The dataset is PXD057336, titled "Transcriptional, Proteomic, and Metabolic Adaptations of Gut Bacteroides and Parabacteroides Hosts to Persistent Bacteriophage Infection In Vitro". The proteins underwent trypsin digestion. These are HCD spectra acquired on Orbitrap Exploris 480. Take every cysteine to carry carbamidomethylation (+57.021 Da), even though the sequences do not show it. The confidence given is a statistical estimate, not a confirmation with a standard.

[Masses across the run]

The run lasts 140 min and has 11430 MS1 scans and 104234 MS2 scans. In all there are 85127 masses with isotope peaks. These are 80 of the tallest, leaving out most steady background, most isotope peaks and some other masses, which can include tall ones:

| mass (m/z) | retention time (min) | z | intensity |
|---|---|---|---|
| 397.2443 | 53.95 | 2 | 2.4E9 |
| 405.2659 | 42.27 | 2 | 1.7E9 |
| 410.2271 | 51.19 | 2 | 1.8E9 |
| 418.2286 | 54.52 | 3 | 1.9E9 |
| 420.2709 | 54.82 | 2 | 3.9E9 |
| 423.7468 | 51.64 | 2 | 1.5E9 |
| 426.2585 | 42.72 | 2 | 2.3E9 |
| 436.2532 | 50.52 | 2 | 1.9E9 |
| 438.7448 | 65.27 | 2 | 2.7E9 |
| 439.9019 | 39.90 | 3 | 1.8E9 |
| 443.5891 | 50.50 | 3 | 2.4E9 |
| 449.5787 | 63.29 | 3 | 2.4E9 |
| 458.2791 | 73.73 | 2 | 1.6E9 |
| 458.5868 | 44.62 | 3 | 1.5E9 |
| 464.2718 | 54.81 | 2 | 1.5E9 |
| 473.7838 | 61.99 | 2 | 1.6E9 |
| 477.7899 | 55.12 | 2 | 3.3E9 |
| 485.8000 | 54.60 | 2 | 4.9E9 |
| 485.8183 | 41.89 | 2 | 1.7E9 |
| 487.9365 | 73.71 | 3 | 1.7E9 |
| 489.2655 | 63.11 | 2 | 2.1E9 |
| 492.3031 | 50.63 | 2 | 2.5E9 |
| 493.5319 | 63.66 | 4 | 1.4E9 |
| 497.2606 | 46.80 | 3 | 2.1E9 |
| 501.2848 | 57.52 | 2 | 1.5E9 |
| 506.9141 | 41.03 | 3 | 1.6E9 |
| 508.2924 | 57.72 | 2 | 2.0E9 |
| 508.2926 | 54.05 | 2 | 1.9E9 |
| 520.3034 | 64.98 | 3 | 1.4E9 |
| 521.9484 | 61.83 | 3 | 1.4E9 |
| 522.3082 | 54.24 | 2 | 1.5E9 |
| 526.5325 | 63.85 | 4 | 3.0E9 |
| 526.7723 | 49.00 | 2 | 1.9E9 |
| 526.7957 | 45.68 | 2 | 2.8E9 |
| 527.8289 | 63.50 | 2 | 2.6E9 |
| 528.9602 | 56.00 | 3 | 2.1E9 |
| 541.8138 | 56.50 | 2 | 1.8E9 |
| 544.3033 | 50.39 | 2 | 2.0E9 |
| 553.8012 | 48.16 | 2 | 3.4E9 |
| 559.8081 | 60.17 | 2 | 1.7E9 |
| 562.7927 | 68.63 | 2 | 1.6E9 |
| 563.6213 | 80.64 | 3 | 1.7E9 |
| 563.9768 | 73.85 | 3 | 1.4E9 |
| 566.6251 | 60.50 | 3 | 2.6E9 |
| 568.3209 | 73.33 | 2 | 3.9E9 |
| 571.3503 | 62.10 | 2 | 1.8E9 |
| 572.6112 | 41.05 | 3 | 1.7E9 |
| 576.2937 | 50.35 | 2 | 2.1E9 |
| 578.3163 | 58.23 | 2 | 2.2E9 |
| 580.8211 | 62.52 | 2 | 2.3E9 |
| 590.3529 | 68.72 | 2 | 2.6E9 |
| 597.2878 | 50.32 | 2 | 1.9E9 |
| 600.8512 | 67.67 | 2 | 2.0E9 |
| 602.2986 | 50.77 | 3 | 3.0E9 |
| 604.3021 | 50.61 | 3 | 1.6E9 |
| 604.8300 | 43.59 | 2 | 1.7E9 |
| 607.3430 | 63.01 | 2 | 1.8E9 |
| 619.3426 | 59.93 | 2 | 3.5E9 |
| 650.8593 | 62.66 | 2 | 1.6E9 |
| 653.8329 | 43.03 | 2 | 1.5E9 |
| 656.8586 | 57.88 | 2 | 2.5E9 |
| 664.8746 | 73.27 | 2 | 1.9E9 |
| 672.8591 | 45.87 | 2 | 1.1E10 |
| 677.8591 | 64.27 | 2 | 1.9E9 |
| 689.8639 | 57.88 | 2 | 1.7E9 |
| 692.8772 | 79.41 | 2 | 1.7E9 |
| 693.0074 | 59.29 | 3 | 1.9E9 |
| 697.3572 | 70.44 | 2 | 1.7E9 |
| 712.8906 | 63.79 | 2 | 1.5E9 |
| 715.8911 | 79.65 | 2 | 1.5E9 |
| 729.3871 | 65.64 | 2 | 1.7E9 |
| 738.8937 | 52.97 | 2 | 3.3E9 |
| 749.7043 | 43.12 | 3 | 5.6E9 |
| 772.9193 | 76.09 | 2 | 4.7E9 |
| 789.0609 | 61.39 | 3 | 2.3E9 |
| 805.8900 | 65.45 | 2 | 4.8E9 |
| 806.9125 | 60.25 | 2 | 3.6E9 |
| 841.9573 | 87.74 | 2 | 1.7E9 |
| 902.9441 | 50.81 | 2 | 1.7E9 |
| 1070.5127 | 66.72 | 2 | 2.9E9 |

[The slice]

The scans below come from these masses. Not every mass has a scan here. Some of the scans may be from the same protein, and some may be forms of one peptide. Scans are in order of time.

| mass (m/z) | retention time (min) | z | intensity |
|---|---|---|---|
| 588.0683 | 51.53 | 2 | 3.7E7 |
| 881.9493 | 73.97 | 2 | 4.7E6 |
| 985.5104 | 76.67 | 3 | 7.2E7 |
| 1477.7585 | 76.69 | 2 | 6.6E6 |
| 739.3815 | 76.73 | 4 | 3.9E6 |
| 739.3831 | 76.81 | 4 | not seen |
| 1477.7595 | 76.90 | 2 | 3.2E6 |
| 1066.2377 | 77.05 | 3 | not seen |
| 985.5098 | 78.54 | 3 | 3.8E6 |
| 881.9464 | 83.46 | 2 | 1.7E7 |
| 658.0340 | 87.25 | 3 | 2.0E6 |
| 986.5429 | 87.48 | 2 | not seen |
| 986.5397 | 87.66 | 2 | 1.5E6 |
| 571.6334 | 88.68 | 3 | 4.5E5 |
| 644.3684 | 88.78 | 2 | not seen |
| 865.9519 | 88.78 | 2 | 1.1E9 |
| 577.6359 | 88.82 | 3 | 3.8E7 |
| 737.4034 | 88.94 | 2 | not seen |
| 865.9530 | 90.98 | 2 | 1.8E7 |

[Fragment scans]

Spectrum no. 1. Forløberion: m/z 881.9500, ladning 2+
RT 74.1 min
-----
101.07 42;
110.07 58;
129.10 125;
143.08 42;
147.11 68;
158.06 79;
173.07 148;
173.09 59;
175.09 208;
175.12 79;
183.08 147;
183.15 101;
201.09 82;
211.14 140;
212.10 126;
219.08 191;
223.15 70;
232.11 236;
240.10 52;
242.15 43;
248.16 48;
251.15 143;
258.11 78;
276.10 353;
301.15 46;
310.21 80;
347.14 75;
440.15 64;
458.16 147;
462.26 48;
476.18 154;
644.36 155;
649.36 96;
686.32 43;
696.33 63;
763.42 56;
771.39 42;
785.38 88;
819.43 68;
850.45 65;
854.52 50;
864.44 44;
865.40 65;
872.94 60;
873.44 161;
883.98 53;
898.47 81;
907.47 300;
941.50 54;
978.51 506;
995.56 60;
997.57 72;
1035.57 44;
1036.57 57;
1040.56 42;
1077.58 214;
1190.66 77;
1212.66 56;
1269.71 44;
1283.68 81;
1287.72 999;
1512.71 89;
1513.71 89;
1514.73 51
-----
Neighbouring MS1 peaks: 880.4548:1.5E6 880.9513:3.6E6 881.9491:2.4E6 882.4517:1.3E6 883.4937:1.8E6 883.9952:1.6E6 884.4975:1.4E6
Candidate sequences:
- EAGW(+31.99)PLVAGSSTLDVTK, probability 90%
Source protein: Cell surface protein (DWX27_23740, A0AAQ0LIL2, Bacteroides intestinalis)
Explained peaks: 129.10 = y1-H2O+, 147.11 = y1+, 173.09 = a2+, 183.08 = b2-H2O+, 183.15 = int(PL-CO), 201.09 = b2+, 211.14 = int(PL), 240.10 = b3-H2O+, 248.16 = y2+, 276.10 = int(GW(+31.99)), 310.21 = int(PLV), 347.14 = int(AGW(+31.99)), 458.16 = b4-H2O+, 462.26 = y4+, 476.18 = b4+, 644.36 = y13++, 686.32 = b6+, 763.42 = y7+, 785.38 = b7+, 850.45 = y8+, 872.94 = precursor-H2O++, 873.44 = precursor-NH3++, 907.47 = y9+, 978.51 = y10+, 1077.58 = y11+, 1190.66 = y12+, 1269.71 = y13-H2O+, 1287.72 = y13+

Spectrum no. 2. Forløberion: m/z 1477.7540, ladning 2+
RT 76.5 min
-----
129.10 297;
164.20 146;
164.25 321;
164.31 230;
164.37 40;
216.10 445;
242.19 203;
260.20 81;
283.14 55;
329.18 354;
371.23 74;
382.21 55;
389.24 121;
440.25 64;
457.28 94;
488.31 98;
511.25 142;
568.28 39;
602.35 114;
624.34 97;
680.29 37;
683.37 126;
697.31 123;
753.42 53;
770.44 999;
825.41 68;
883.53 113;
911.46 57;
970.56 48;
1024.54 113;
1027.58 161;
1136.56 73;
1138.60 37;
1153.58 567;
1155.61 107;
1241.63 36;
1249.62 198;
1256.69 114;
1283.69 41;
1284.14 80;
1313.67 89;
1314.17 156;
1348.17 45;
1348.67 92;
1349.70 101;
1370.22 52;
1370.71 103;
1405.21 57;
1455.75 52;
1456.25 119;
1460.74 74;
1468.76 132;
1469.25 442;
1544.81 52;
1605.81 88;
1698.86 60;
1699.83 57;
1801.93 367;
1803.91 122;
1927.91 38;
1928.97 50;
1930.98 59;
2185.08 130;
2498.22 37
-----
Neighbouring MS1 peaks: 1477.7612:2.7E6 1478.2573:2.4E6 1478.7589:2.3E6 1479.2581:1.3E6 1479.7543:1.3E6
Candidate sequences:
- TNLKPEGGNLEPVEGYTQGSLPANVEIK, probability 99%
Source protein: Cell surface protein (DWX27_23740, A0AAQ0LIL2, Bacteroides intestinalis)
Explained peaks: 129.10 = y1-H2O+, 216.10 = b2+, 242.19 = y2-H2O+, 260.20 = y2+, 283.14 = int(PAN), 329.18 = b3+, 371.23 = y3-H2O+, 382.21 = int(PANV), 389.24 = y3+, 440.25 = b4-NH3+, 457.28 = b4+, 488.31 = y4+, 511.25 = int(PANVE), 602.35 = y5+, 624.34 = int(PANVEI), 683.37 = b6+, 753.42 = y7-NH3+, 770.44 = y7+, 883.53 = y8+, 911.46 = b9+, 970.56 = y9+, 1024.54 = b10+, 1027.58 = y10+, 1138.60 = y11-NH3+, 1153.58 = b11+, 1249.62 = y24++, 1256.69 = y12+, 1313.67 = y25++, 1314.17 = y25++ M+1, 1348.17 = b26++, 1348.67 = b26++ M+1, 1349.70 = b13+, 1370.22 = y26++, 1370.71 = y26++ M+1, 1460.74 = b14-H2O+, 1468.76 = precursor-H2O++, 1469.25 = precursor-NH3++, 1605.81 = y15+, 1801.93 = y17+, 1930.98 = y18+, 2185.08 = b21+, 2498.22 = y24+

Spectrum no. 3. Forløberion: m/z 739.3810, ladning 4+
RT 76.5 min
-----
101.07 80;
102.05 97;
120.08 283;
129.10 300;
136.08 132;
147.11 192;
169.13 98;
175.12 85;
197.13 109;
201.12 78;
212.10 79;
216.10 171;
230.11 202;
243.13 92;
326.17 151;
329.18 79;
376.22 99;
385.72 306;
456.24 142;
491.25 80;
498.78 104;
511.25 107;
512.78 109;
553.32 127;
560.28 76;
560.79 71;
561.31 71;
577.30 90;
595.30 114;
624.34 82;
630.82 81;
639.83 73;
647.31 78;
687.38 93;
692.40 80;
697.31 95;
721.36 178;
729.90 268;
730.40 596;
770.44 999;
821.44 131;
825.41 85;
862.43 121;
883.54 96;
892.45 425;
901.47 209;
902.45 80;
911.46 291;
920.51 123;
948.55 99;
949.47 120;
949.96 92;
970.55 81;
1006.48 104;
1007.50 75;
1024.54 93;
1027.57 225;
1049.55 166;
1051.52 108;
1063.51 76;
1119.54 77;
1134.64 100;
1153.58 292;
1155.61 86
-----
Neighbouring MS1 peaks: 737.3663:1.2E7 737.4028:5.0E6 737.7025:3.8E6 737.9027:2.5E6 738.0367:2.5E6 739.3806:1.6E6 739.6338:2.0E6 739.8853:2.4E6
The same neutral mass as scan 2, at another charge and at about the same time. The peaks in common include scan 2's b2+, b3+, b9+, b10+, b11+, y7+, y9+ and y10+.
Candidate sequences:
- TNLKPEGGNLEPVEGYTQGSLPANVEIK, probability 90%
Source protein: Cell surface protein (DWX27_23740, A0AAQ0LIL2, Bacteroides intestinalis)
Explained peaks: 101.07 = imm. Q, 102.05 = imm. E, 129.10 = y1-H2O+, 136.08 = imm. Y, 147.11 = y1+, 216.10 = b2+, 326.17 = int(EPV), 329.18 = b3+, 385.72 = y7++, 456.24 = b9++, 511.25 = int(PANVE), 512.78 = b10++, 577.30 = b11++, 770.44 = y7+, 901.47 = y17++, 911.46 = b9+, 970.55 = y9+, 1024.54 = b10+, 1027.57 = y10+, 1153.58 = b11+

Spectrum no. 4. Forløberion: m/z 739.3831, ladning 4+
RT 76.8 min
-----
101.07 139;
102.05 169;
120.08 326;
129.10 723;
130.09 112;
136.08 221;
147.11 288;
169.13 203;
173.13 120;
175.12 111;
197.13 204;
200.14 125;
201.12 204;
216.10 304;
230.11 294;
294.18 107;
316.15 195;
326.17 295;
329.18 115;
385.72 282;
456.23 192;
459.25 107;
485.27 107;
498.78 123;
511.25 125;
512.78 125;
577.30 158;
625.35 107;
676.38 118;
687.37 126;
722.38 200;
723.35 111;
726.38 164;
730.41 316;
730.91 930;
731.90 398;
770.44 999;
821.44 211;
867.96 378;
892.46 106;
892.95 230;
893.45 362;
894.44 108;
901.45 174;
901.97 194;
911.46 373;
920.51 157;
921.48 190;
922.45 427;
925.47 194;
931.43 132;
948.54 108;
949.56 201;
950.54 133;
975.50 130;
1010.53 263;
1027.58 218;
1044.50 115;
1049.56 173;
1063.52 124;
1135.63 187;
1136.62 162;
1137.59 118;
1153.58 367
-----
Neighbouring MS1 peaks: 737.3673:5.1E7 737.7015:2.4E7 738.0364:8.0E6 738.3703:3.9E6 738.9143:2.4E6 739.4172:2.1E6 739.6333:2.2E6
Same precursor as scan 3 and at about the same time. The peaks in common include scan 3's b9++, b10++, b11+, b11++, y1+, y7+, y7++ and y10+.
Candidate sequences:
- TNLKPEGGNLEPVEGYTQGSLPANVEIK, probability 90%
Source protein: Cell surface protein (DWX27_23740, A0AAQ0LIL2, Bacteroides intestinalis)
Explained peaks: 101.07 = imm. Q, 102.05 = imm. E, 129.10 = y1-H2O+, 130.09 = y1-NH3+, 136.08 = imm. Y, 147.11 = y1+, 216.10 = b2+, 326.17 = int(EPV), 329.18 = b3+, 385.72 = y7++, 456.23 = b9++, 511.25 = int(PANVE), 512.78 = b10++, 577.30 = b11++, 722.38 = b7-H2O+, 770.44 = y7+, 892.46 = y17-H2O++, 892.95 = y17-NH3++, 893.45 = b9-H2O+, 894.44 = b9-NH3+, 911.46 = b9+, 1027.58 = y10+, 1153.58 = b11+

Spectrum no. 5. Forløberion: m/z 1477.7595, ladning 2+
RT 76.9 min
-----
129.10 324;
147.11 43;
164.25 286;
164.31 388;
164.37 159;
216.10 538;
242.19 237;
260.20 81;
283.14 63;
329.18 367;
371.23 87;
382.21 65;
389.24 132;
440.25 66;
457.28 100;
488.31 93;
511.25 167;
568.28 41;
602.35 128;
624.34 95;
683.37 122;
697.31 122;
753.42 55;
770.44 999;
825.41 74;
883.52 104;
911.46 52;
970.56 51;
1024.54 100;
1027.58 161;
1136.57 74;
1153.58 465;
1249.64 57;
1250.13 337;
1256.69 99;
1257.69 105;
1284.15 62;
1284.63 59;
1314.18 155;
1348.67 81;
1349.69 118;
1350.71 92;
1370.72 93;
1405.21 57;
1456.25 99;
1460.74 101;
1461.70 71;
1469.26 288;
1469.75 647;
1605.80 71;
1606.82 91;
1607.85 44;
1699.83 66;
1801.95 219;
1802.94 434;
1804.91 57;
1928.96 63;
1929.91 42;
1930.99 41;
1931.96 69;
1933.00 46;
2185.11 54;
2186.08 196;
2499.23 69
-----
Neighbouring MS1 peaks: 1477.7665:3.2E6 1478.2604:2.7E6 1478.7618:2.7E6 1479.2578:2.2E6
The same neutral mass as scan 4, in a different charge state and at about the same time. Recurring here: scan 4's b2+, b3+, b9+, b11+, y1+, y7+ and y10+.
Candidate sequences:
- TNLKPEGGNLEPVEGYTQGSLPANVEIK, probability 99%
Source protein: Cell surface protein (DWX27_23740, A0AAQ0LIL2, Bacteroides intestinalis)
Explained peaks: 129.10 = y1-H2O+, 147.11 = y1+, 216.10 = b2+, 242.19 = y2-H2O+, 260.20 = y2+, 283.14 = int(PAN), 329.18 = b3+, 371.23 = y3-H2O+, 382.21 = int(PANV), 389.24 = y3+, 440.25 = b4-NH3+, 457.28 = b4+, 488.31 = y4+, 511.25 = int(PANVE), 602.35 = y5+, 624.34 = int(PANVEI), 683.37 = b6+, 753.42 = y7-NH3+, 770.44 = y7+, 883.52 = y8+, 911.46 = b9+, 970.56 = y9+, 1024.54 = b10+, 1027.58 = y10+, 1136.57 = y22++, 1153.58 = b11+, 1249.64 = y24++, 1256.69 = y12+, 1257.69 = y12+ M+1, 1349.69 = b13+, 1460.74 = b14-H2O+, 1469.26 = precursor-NH3++, 1469.75 = precursor-NH3++ M+1, 1605.80 = y15+, 1801.95 = y17+, 1802.94 = y17+ M+1, 1930.99 = y18+

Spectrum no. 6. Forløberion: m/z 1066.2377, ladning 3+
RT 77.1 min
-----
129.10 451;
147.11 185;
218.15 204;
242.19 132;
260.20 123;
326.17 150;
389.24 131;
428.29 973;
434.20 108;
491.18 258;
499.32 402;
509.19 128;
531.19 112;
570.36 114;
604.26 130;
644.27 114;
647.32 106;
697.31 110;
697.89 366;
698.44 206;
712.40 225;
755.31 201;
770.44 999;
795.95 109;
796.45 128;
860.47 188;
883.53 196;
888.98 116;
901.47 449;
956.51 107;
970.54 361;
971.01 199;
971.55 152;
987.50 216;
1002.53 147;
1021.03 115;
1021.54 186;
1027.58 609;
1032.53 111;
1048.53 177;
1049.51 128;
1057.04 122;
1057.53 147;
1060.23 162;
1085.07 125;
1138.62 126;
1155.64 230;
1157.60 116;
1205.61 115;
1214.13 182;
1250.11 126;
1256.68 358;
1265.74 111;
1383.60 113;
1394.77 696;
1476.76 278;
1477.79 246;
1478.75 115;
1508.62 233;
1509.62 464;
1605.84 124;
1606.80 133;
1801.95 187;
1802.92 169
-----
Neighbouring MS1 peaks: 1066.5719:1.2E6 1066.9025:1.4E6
Candidate sequences:
- IKTNLKPEGGNLEPVEGYTQGSLPANVEIK with an M+1 precursor, probability 99%
Source protein: Cell surface protein (DWX27_23740, A0AAQ0LIL2, Bacteroides intestinalis)
Explained peaks: 129.10 = y1-H2O+, 147.11 = y1+, 242.19 = b2+, 260.20 = y2+, 326.17 = int(EPV), 389.24 = y3+, 570.36 = b5+, 697.89 = b13++, 770.44 = y7+, 795.95 = b15++, 796.45 = b15++ M+1, 860.47 = b16++, 883.53 = y8+, 888.98 = b17++, 901.47 = y17++, 1021.03 = b19++, 1021.54 = b19++ M+1, 1027.58 = y10+, 1060.23 = precursor-NH3+++, 1085.07 = b20++, 1138.62 = y11-NH3+, 1155.64 = y11+, 1256.68 = y12+, 1265.74 = b12+, 1394.77 = b13+, 1476.76 = y14+, 1477.79 = y28++, 1605.84 = y15+, 1801.95 = y17+

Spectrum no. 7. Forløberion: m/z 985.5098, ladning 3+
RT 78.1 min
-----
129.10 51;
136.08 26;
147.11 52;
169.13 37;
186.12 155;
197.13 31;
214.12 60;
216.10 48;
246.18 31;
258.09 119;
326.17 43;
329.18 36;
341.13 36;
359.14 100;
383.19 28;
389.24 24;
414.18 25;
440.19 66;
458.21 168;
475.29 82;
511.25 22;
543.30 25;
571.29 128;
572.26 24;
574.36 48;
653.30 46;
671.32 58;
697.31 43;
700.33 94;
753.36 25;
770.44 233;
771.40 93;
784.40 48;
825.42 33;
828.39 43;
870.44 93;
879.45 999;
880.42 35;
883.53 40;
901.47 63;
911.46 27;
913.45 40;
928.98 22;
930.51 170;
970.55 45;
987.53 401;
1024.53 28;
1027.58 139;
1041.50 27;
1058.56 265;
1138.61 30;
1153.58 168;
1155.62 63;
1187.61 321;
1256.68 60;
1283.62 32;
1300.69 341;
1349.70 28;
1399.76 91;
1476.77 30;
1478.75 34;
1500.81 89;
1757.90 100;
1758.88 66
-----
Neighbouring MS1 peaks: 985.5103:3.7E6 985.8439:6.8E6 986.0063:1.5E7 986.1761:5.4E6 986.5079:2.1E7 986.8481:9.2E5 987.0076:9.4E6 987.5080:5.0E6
The same neutral mass as scan 5, in a different charge state. Recurring here: that scan's b13+, y1+, y3+, y7+, y8+, y9+, y10+ and y12+.
Candidate sequences:
- TNLKPEGGNLEPVEGYTQGSLPANVEIK, probability 99%
Source protein: Cell surface protein (DWX27_23740, A0AAQ0LIL2, Bacteroides intestinalis)
Explained peaks: 129.10 = y1-H2O+, 136.08 = imm. Y, 147.11 = y1+, 216.10 = b2+, 326.17 = int(EPV), 329.18 = b3+, 383.19 = int(PVEG), 389.24 = y3+, 511.25 = int(PANVE), 770.44 = y7+, 883.53 = y8+, 901.47 = y17++, 911.46 = b9+, 970.55 = y9+, 1024.53 = b10+, 1027.58 = y10+, 1138.61 = y11-NH3+, 1153.58 = b11+, 1256.68 = y12+, 1349.70 = b13+, 1476.77 = y14+, 1478.75 = b14+
Apparently also in the isolation window: NVPCTVIEAGPCVVTQVK (2+, m/z 986.01): 214.12 = b2+, 246.18 = y2+, 475.29 = y4+, 574.36 = y5+, 671.32 = b6+, 784.40 = b7+, 913.45 = b8+, 930.51 = y8+, 987.53 = y9+, 1041.50 = b10+, 1058.56 = y10+, 1187.61 = y11+, 1300.69 = y12+, 1399.76 = y13+, 1500.81 = y14+, 1757.90 = y16+

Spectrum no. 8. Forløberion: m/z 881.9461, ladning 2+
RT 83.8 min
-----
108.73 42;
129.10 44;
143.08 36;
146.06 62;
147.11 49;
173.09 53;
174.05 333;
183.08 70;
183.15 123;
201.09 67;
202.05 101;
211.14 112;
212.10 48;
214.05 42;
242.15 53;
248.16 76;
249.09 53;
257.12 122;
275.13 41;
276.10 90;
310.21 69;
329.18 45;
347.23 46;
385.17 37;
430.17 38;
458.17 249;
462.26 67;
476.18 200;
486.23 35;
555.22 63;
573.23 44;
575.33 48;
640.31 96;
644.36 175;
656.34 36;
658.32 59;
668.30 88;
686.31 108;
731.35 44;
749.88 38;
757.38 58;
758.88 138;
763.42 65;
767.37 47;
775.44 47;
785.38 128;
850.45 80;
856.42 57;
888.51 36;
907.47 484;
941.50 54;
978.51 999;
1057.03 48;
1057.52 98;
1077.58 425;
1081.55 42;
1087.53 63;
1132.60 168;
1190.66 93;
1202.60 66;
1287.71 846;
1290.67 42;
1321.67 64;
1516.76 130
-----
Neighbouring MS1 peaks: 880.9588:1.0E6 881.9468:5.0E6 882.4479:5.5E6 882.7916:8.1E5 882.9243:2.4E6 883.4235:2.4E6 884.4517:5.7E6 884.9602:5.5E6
Same precursor as scan 1, but 10 min later. Recurring here: that scan's y7+, y8+, y9+, y10+, y11+, y12+, y13+ and y13++.
Candidate sequences:
- EAGW(+31.99)PLVAGSSTLDVTK, probability 90%
Source protein: Cell surface protein (DWX27_23740, A0AAQ0LIL2, Bacteroides intestinalis)
Explained peaks: 129.10 = y1-H2O+, 147.11 = y1+, 173.09 = a2+, 183.08 = b2-H2O+, 183.15 = int(PL-CO), 201.09 = b2+, 211.14 = int(PL), 248.16 = y2+, 276.10 = int(GW(+31.99)), 310.21 = int(PLV), 347.23 = y3+, 458.17 = b4-H2O+, 462.26 = y4+, 476.18 = b4+, 486.23 = int(GW(+31.99)PL), 555.22 = b5-H2O+, 573.23 = b5+, 575.33 = y5+, 644.36 = y13++, 658.32 = a6+, 668.30 = b6-H2O+, 686.31 = b6+, 757.38 = a7+, 763.42 = y7+, 767.37 = b7-H2O+, 785.38 = b7+, 850.45 = y8+, 856.42 = b8+, 907.47 = y9+, 978.51 = y10+, 1077.58 = y11+, 1190.66 = y12+, 1287.71 = y13+

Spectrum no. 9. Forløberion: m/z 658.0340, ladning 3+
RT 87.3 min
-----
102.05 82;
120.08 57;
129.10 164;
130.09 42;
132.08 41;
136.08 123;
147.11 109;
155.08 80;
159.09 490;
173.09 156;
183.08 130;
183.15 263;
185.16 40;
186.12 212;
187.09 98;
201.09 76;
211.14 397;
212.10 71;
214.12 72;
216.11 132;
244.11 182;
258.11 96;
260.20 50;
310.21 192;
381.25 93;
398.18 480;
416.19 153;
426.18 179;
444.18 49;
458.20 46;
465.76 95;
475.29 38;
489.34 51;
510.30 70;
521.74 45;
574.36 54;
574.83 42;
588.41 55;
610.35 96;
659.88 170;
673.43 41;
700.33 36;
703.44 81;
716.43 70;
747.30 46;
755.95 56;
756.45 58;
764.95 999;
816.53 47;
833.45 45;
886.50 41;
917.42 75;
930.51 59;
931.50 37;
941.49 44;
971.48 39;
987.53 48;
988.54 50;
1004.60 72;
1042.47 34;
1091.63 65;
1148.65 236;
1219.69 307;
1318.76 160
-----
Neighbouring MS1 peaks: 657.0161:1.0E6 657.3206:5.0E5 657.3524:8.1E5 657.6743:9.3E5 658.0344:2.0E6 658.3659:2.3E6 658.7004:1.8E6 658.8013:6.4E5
Candidate sequences:
- EAGWPLVAGSSTLDVTKIK, probability 90%
Source protein: Cell surface protein (DWX27_23740, A0AAQ0LIL2, Bacteroides intestinalis)
Explained peaks: 102.05 = a1+, 129.10 = y1-H2O+, 130.09 = y1-NH3+, 147.11 = y1+, 159.09 = imm. W, 173.09 = a2+, 183.08 = b2-H2O+, 183.15 = int(PL-CO), 201.09 = b2+, 211.14 = int(PL), 216.11 = int(GW-CO), 244.11 = int(GW), 260.20 = y2+, 310.21 = int(PLV), 381.25 = int(PLVA), 416.19 = a4+, 426.18 = b4-H2O+, 444.18 = b4+, 489.34 = y4+, 574.83 = y11++, 588.41 = y5+, 610.35 = y12++, 659.88 = y13++, 703.44 = y6+, 716.43 = y14++, 755.95 = y15-H2O++, 756.45 = y15-NH3++, 764.95 = y15++, 886.50 = y17++, 1004.60 = y9+, 1091.63 = y10+, 1148.65 = y11+, 1219.69 = y12+, 1318.76 = y13+
Apparently also in the isolation window: NVPCTVIEAGPCVVTQVK (3+, m/z 657.67): 214.12 = b2+, 475.29 = y4+, 574.36 = y5+, 833.45 = y7+, 930.51 = y8+, 987.53 = y9+

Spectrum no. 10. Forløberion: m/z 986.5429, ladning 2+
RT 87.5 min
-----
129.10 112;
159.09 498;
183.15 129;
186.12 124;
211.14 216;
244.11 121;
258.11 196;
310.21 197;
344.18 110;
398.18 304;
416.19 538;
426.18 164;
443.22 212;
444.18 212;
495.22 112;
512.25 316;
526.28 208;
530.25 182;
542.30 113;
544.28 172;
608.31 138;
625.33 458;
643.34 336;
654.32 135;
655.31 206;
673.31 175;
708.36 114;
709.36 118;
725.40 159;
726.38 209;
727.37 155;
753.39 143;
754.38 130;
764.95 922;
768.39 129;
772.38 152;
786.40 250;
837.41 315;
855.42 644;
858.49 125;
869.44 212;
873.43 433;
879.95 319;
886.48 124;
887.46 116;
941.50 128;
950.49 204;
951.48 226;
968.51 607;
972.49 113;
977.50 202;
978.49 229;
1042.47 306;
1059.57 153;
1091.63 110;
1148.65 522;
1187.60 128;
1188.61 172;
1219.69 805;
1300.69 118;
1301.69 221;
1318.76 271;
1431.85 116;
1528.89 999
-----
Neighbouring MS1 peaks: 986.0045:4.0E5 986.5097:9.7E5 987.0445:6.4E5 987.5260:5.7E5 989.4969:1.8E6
The same neutral mass as scan 9, in a different charge state and at about the same time. The peaks in common include scan 9's b4+, y10+, y11+, y12+, y13+ and y15++.
Candidate sequences:
- EAGWPLVAGSSTLDVTKIK, probability 90%
Source protein: Cell surface protein (DWX27_23740, A0AAQ0LIL2, Bacteroides intestinalis)
Explained peaks: 129.10 = y1-H2O+, 159.09 = imm. W, 258.11 = b3+, 310.21 = int(PLV), 416.19 = a4+, 426.18 = b4-H2O+, 444.18 = b4+, 654.32 = b6+, 725.40 = a7+, 753.39 = b7+, 764.95 = y15++, 1091.63 = y10+, 1148.65 = y11+, 1219.69 = y12+, 1318.76 = y13+, 1431.85 = y14+, 1528.89 = y15+

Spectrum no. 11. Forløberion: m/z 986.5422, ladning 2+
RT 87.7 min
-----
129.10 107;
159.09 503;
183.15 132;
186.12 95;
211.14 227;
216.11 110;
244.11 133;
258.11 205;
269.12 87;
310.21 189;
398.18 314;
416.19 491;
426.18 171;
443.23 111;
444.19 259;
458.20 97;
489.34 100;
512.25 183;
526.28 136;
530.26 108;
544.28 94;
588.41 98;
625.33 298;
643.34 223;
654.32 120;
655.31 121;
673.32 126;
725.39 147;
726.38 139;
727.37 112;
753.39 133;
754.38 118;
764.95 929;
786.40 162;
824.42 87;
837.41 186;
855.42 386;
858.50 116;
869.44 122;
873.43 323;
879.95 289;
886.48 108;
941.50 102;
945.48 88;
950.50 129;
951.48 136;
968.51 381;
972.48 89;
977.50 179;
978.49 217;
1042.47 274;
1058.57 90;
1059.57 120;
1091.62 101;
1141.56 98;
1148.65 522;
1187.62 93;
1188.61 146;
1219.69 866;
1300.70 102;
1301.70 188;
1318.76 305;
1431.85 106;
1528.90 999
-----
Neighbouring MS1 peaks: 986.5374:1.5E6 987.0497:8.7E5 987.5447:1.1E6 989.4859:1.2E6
Same precursor as scan 10 and at about the same time. The peaks in common include that scan's b7+, y10+, y11+, y12+, y13+, y14+, y15+ and y15++.
Candidate sequences:
- EAGWPLVAGSSTLDVTKIK, probability 99%
Source protein: Cell surface protein (DWX27_23740, A0AAQ0LIL2, Bacteroides intestinalis)
Explained peaks: 129.10 = y1-H2O+, 159.09 = imm. W, 183.15 = int(PL-CO), 211.14 = int(PL), 216.11 = int(GW-CO), 244.11 = int(GW), 258.11 = b3+, 310.21 = int(PLV), 416.19 = a4+, 426.18 = b4-H2O+, 444.19 = b4+, 489.34 = y4+, 588.41 = y5+, 654.32 = b6+, 725.39 = a7+, 753.39 = b7+, 764.95 = y15++, 824.42 = b8+, 1091.62 = y10+, 1148.65 = y11+, 1219.69 = y12+, 1318.76 = y13+, 1431.85 = y14+, 1528.90 = y15+

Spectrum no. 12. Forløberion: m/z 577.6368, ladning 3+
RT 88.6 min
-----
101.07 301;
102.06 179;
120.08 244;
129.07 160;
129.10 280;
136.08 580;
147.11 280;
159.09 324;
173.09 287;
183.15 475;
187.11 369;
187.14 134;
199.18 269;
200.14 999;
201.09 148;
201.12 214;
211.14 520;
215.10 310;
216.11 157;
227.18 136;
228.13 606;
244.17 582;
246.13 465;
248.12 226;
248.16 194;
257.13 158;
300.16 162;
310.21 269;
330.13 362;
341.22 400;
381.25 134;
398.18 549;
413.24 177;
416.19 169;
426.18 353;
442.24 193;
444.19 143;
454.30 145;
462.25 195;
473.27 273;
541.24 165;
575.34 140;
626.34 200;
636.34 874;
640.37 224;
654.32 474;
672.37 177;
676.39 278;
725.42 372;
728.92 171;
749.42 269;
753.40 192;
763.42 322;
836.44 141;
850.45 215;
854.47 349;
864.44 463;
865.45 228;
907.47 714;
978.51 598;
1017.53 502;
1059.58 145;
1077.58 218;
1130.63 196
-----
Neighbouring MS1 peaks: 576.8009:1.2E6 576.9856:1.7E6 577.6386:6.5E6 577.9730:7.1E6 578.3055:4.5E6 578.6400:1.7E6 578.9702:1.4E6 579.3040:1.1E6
Against scan 8, the neutral mass is about 31.99 Da lighter. The peaks in common include that scan's y2+, y4+, y5+, y7+, y8+, y9+, y10+ and y11+. Shifted by that mass: that scan's b4+ to 444.19, b5+ to 541.24, b6+ to 654.32, b7+ to 753.40.
Candidate sequences:
- EAGWPLVAGSSTLDVTK, probability 99%
Source protein: Cell surface protein (DWX27_23740, A0AAQ0LIL2, Bacteroides intestinalis)
Explained peaks: 102.06 = a1+, 129.10 = y1-H2O+, 147.11 = y1+, 159.09 = imm. W, 173.09 = a2+, 201.09 = b2+, 248.16 = y2+, 310.21 = int(PLV), 381.25 = int(PLVA), 416.19 = a4+, 426.18 = b4-H2O+, 444.19 = b4+, 462.25 = y4+, 541.24 = b5+, 575.34 = y5+, 654.32 = b6+, 676.39 = y6+, 753.40 = b7+, 763.42 = y7+, 850.45 = y8+, 907.47 = y9+, 978.51 = y10+, 1059.58 = y11-H2O+, 1077.58 = y11+
Apparently also in the isolation window: NIIIADVQDIYTQPK (3+, m/z 577.65): 228.13 = b2+, 244.17 = y2+, 341.22 = b3+, 454.30 = b4+, 473.27 = y4+, 636.34 = y5+, 640.37 = b6+, 749.42 = y6+

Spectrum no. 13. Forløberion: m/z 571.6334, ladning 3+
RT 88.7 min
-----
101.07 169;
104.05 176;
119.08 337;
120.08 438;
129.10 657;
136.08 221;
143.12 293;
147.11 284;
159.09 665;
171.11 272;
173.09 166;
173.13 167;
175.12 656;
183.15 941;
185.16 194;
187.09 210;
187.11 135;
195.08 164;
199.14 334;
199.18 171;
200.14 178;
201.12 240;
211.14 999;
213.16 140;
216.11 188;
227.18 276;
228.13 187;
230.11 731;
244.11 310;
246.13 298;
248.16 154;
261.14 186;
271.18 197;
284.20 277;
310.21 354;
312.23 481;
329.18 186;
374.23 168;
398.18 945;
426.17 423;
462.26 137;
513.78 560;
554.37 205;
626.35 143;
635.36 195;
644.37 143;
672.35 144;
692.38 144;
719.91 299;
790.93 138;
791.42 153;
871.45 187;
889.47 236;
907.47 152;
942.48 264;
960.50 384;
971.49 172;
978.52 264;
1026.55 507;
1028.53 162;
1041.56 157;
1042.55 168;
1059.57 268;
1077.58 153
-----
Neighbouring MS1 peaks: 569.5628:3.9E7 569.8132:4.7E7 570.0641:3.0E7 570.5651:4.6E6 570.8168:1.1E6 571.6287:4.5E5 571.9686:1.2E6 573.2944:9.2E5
Candidate sequences: unassigned

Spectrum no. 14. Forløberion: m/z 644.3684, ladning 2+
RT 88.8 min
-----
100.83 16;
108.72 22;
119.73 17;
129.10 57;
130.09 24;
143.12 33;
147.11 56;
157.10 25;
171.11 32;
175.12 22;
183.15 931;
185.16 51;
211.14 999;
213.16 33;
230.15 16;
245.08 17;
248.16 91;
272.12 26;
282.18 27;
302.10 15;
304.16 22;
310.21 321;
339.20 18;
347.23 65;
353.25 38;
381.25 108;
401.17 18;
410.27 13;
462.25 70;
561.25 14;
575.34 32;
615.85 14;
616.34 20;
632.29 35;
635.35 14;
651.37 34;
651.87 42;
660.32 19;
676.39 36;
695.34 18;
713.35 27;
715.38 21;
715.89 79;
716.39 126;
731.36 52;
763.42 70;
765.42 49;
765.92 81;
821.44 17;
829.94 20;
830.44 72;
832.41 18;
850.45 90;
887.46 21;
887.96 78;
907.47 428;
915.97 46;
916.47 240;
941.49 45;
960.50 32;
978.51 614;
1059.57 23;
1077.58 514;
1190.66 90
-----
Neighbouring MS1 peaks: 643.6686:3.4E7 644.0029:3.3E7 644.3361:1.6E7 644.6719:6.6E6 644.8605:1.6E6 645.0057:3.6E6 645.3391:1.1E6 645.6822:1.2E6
Relative to scan 12, this peptide measures about 443.17 Da lighter. The peaks in common include that scan's y4+, y5+, y6+, y7+, y8+, y9+, y10+ and y11+.
Candidate sequences:
- PLVAGSSTLDVTK, probability 90%
Source protein: Cell surface protein (DWX27_23740, A0AAQ0LIL2, Bacteroides intestinalis)
Explained peaks: 129.10 = y1-H2O+, 130.09 = y1-NH3+, 143.12 = int(VA-CO), 147.11 = y1+, 171.11 = int(VA), 183.15 = a2+, 185.16 = int(LV-CO), 211.14 = b2+, 213.16 = int(LV), 230.15 = y2-H2O+, 248.16 = y2+, 310.21 = b3+, 347.23 = y3+, 353.25 = a4+, 381.25 = b4+, 462.25 = y4+, 575.34 = y5+, 635.35 = precursor-H2O++, 676.39 = y6+, 763.42 = y7+, 850.45 = y8+, 907.47 = y9+, 941.49 = b10+, 960.50 = y10-H2O+, 978.51 = y10+, 1059.57 = y11-H2O+, 1077.58 = y11+, 1190.66 = y12+

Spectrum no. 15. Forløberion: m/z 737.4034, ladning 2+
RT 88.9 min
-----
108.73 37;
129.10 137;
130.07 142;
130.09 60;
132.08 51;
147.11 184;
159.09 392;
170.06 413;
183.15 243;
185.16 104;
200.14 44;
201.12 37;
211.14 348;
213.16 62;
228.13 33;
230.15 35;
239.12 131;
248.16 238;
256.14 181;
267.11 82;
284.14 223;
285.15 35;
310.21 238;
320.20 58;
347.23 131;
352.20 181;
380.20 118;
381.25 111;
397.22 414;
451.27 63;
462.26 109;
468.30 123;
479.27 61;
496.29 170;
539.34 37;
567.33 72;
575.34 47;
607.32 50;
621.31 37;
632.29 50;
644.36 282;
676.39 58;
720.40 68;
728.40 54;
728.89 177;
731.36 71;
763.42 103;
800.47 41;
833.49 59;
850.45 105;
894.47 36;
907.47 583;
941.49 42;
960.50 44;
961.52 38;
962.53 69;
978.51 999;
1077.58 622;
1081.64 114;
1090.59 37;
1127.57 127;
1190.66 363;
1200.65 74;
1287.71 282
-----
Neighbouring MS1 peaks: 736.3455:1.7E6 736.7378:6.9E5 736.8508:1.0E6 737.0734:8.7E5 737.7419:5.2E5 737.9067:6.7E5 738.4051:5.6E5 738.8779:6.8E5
Compared with scan 14, this peptide measures about 186.07 Da heavier. Shared peaks include scan 14's y5+, y6+, y7+, y8+, y9+, y10+, y11+ and y12+. Shifted by that mass: scan 14's b2+ to 397.22 (b3+ here), b3+ to 496.29 (b4+ here), b4+ to 567.33 (b5+ here), b10+ to 1127.57 (b11+ here).
Candidate sequences:
- WPLVAGSSTLDVTK, probability 99%
Source protein: Cell surface protein (DWX27_23740, A0AAQ0LIL2, Bacteroides intestinalis)
Explained peaks: 129.10 = y1-H2O+, 130.09 = y1-NH3+, 147.11 = y1+, 159.09 = imm. W, 183.15 = int(PL-CO), 185.16 = int(LV-CO), 201.12 = int(VT), 211.14 = int(PL), 213.16 = int(LV), 228.13 = int(VAG), 230.15 = y2-H2O+, 248.16 = y2+, 256.14 = a2+, 284.14 = b2+, 310.21 = int(PLV), 347.23 = y3+, 381.25 = int(PLVA), 397.22 = b3+, 462.26 = y4+, 468.30 = a4+, 496.29 = b4+, 567.33 = b5+, 575.34 = y5+, 644.36 = y13++, 676.39 = y6+, 728.40 = precursor-H2O++, 728.89 = precursor-NH3++, 763.42 = y7+, 850.45 = y8+, 907.47 = y9+, 960.50 = y10-H2O+, 978.51 = y10+, 1077.58 = y11+, 1127.57 = b11+, 1190.66 = y12+, 1287.71 = y13+

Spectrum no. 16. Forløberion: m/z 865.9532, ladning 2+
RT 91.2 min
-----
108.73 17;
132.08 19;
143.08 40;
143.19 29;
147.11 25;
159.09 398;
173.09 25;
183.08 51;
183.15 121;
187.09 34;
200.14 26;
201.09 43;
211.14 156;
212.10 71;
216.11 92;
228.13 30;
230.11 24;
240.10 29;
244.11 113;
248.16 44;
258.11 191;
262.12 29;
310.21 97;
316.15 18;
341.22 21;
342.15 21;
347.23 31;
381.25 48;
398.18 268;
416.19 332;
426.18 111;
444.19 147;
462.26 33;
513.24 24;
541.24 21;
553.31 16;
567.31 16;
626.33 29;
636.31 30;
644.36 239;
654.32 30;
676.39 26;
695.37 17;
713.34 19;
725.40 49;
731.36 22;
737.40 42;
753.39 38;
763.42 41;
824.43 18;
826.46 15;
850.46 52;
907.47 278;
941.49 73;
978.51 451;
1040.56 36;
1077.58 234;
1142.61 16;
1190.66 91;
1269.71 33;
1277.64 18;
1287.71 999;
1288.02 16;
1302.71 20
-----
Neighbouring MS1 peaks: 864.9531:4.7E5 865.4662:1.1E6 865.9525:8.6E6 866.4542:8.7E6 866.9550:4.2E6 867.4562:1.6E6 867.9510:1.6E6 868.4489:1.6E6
Same neutral mass as scan 12, in a different charge state, but 3 min later. The peaks in common include scan 12's y2+, y4+, y6+, y7+, y8+, y9+, y10+ and y11+.
Candidate sequences:
- EAGWPLVAGSSTLDVTK, probability 99%
Source protein: Cell surface protein (DWX27_23740, A0AAQ0LIL2, Bacteroides intestinalis)
Explained peaks: 147.11 = y1+, 159.09 = imm. W, 173.09 = a2+, 183.08 = b2-H2O+, 183.15 = int(PL-CO), 201.09 = b2+, 211.14 = int(PL), 216.11 = int(GW-CO), 228.13 = int(VAG), 230.11 = a3+, 240.10 = b3-H2O+, 244.11 = int(GW), 248.16 = y2+, 258.11 = b3+, 310.21 = int(PLV), 316.15 = int(DVT), 341.22 = int(LVAG), 347.23 = y3+, 381.25 = int(PLVA), 416.19 = a4+, 426.18 = b4-H2O+, 444.19 = b4+, 462.26 = y4+, 513.24 = a5+, 541.24 = b5+, 626.33 = a6+, 636.31 = b6-H2O+, 644.36 = y13++, 654.32 = b6+, 676.39 = y6+, 725.40 = a7+, 737.40 = y14++, 753.39 = b7+, 763.42 = y7+, 824.43 = b8+, 850.46 = y8+, 907.47 = y9+, 978.51 = y10+, 1077.58 = y11+, 1190.66 = y12+, 1269.71 = y13-H2O+, 1287.71 = y13+

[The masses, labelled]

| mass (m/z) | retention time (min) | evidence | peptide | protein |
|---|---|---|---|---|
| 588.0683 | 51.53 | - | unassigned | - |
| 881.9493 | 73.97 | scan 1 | EAGW(+31.99)PLVAGSSTLDVTK | Cell surface protein (A0AAQ0LIL2) |
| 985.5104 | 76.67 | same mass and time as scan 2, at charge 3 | TNLKPEGGNLEPVEGYTQGSLPANVEIK | Cell surface protein (A0AAQ0LIL2) |
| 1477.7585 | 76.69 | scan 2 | TNLKPEGGNLEPVEGYTQGSLPANVEIK | Cell surface protein (A0AAQ0LIL2) |
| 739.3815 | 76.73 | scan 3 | TNLKPEGGNLEPVEGYTQGSLPANVEIK | Cell surface protein (A0AAQ0LIL2) |
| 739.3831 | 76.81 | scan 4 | TNLKPEGGNLEPVEGYTQGSLPANVEIK | Cell surface protein (A0AAQ0LIL2) |
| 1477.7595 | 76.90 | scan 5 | TNLKPEGGNLEPVEGYTQGSLPANVEIK | Cell surface protein (A0AAQ0LIL2) |
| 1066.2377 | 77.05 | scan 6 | IKTNLKPEGGNLEPVEGYTQGSLPANVEIK with an M+1 precursor | Cell surface protein (A0AAQ0LIL2) |
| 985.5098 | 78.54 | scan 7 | TNLKPEGGNLEPVEGYTQGSLPANVEIK | Cell surface protein (A0AAQ0LIL2) |
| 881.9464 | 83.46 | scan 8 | EAGW(+31.99)PLVAGSSTLDVTK | Cell surface protein (A0AAQ0LIL2) |
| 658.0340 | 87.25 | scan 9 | EAGWPLVAGSSTLDVTKIK | Cell surface protein (A0AAQ0LIL2) |
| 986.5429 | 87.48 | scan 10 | EAGWPLVAGSSTLDVTKIK | Cell surface protein (A0AAQ0LIL2) |
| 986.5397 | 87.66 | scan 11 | EAGWPLVAGSSTLDVTKIK | Cell surface protein (A0AAQ0LIL2) |
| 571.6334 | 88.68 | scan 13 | unassigned | - |
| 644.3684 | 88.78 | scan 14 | PLVAGSSTLDVTK | Cell surface protein (A0AAQ0LIL2) |
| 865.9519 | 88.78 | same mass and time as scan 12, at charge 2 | EAGWPLVAGSSTLDVTK | Cell surface protein (A0AAQ0LIL2) |
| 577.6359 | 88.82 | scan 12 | EAGWPLVAGSSTLDVTK | Cell surface protein (A0AAQ0LIL2) |
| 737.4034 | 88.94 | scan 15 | WPLVAGSSTLDVTK | Cell surface protein (A0AAQ0LIL2) |
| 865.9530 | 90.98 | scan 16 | EAGWPLVAGSSTLDVTK | Cell surface protein (A0AAQ0LIL2) |

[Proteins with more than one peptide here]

- Scans 1, 2, 3, 4, 5, 6, 7, 8, 9, 10, 11, 12, 14, 15 and 16: 6 peptides of Cell surface protein (DWX27_23740, A0AAQ0LIL2, Bacteroides intestinalis). These scans cover residues 944-990 of its 1050 residues.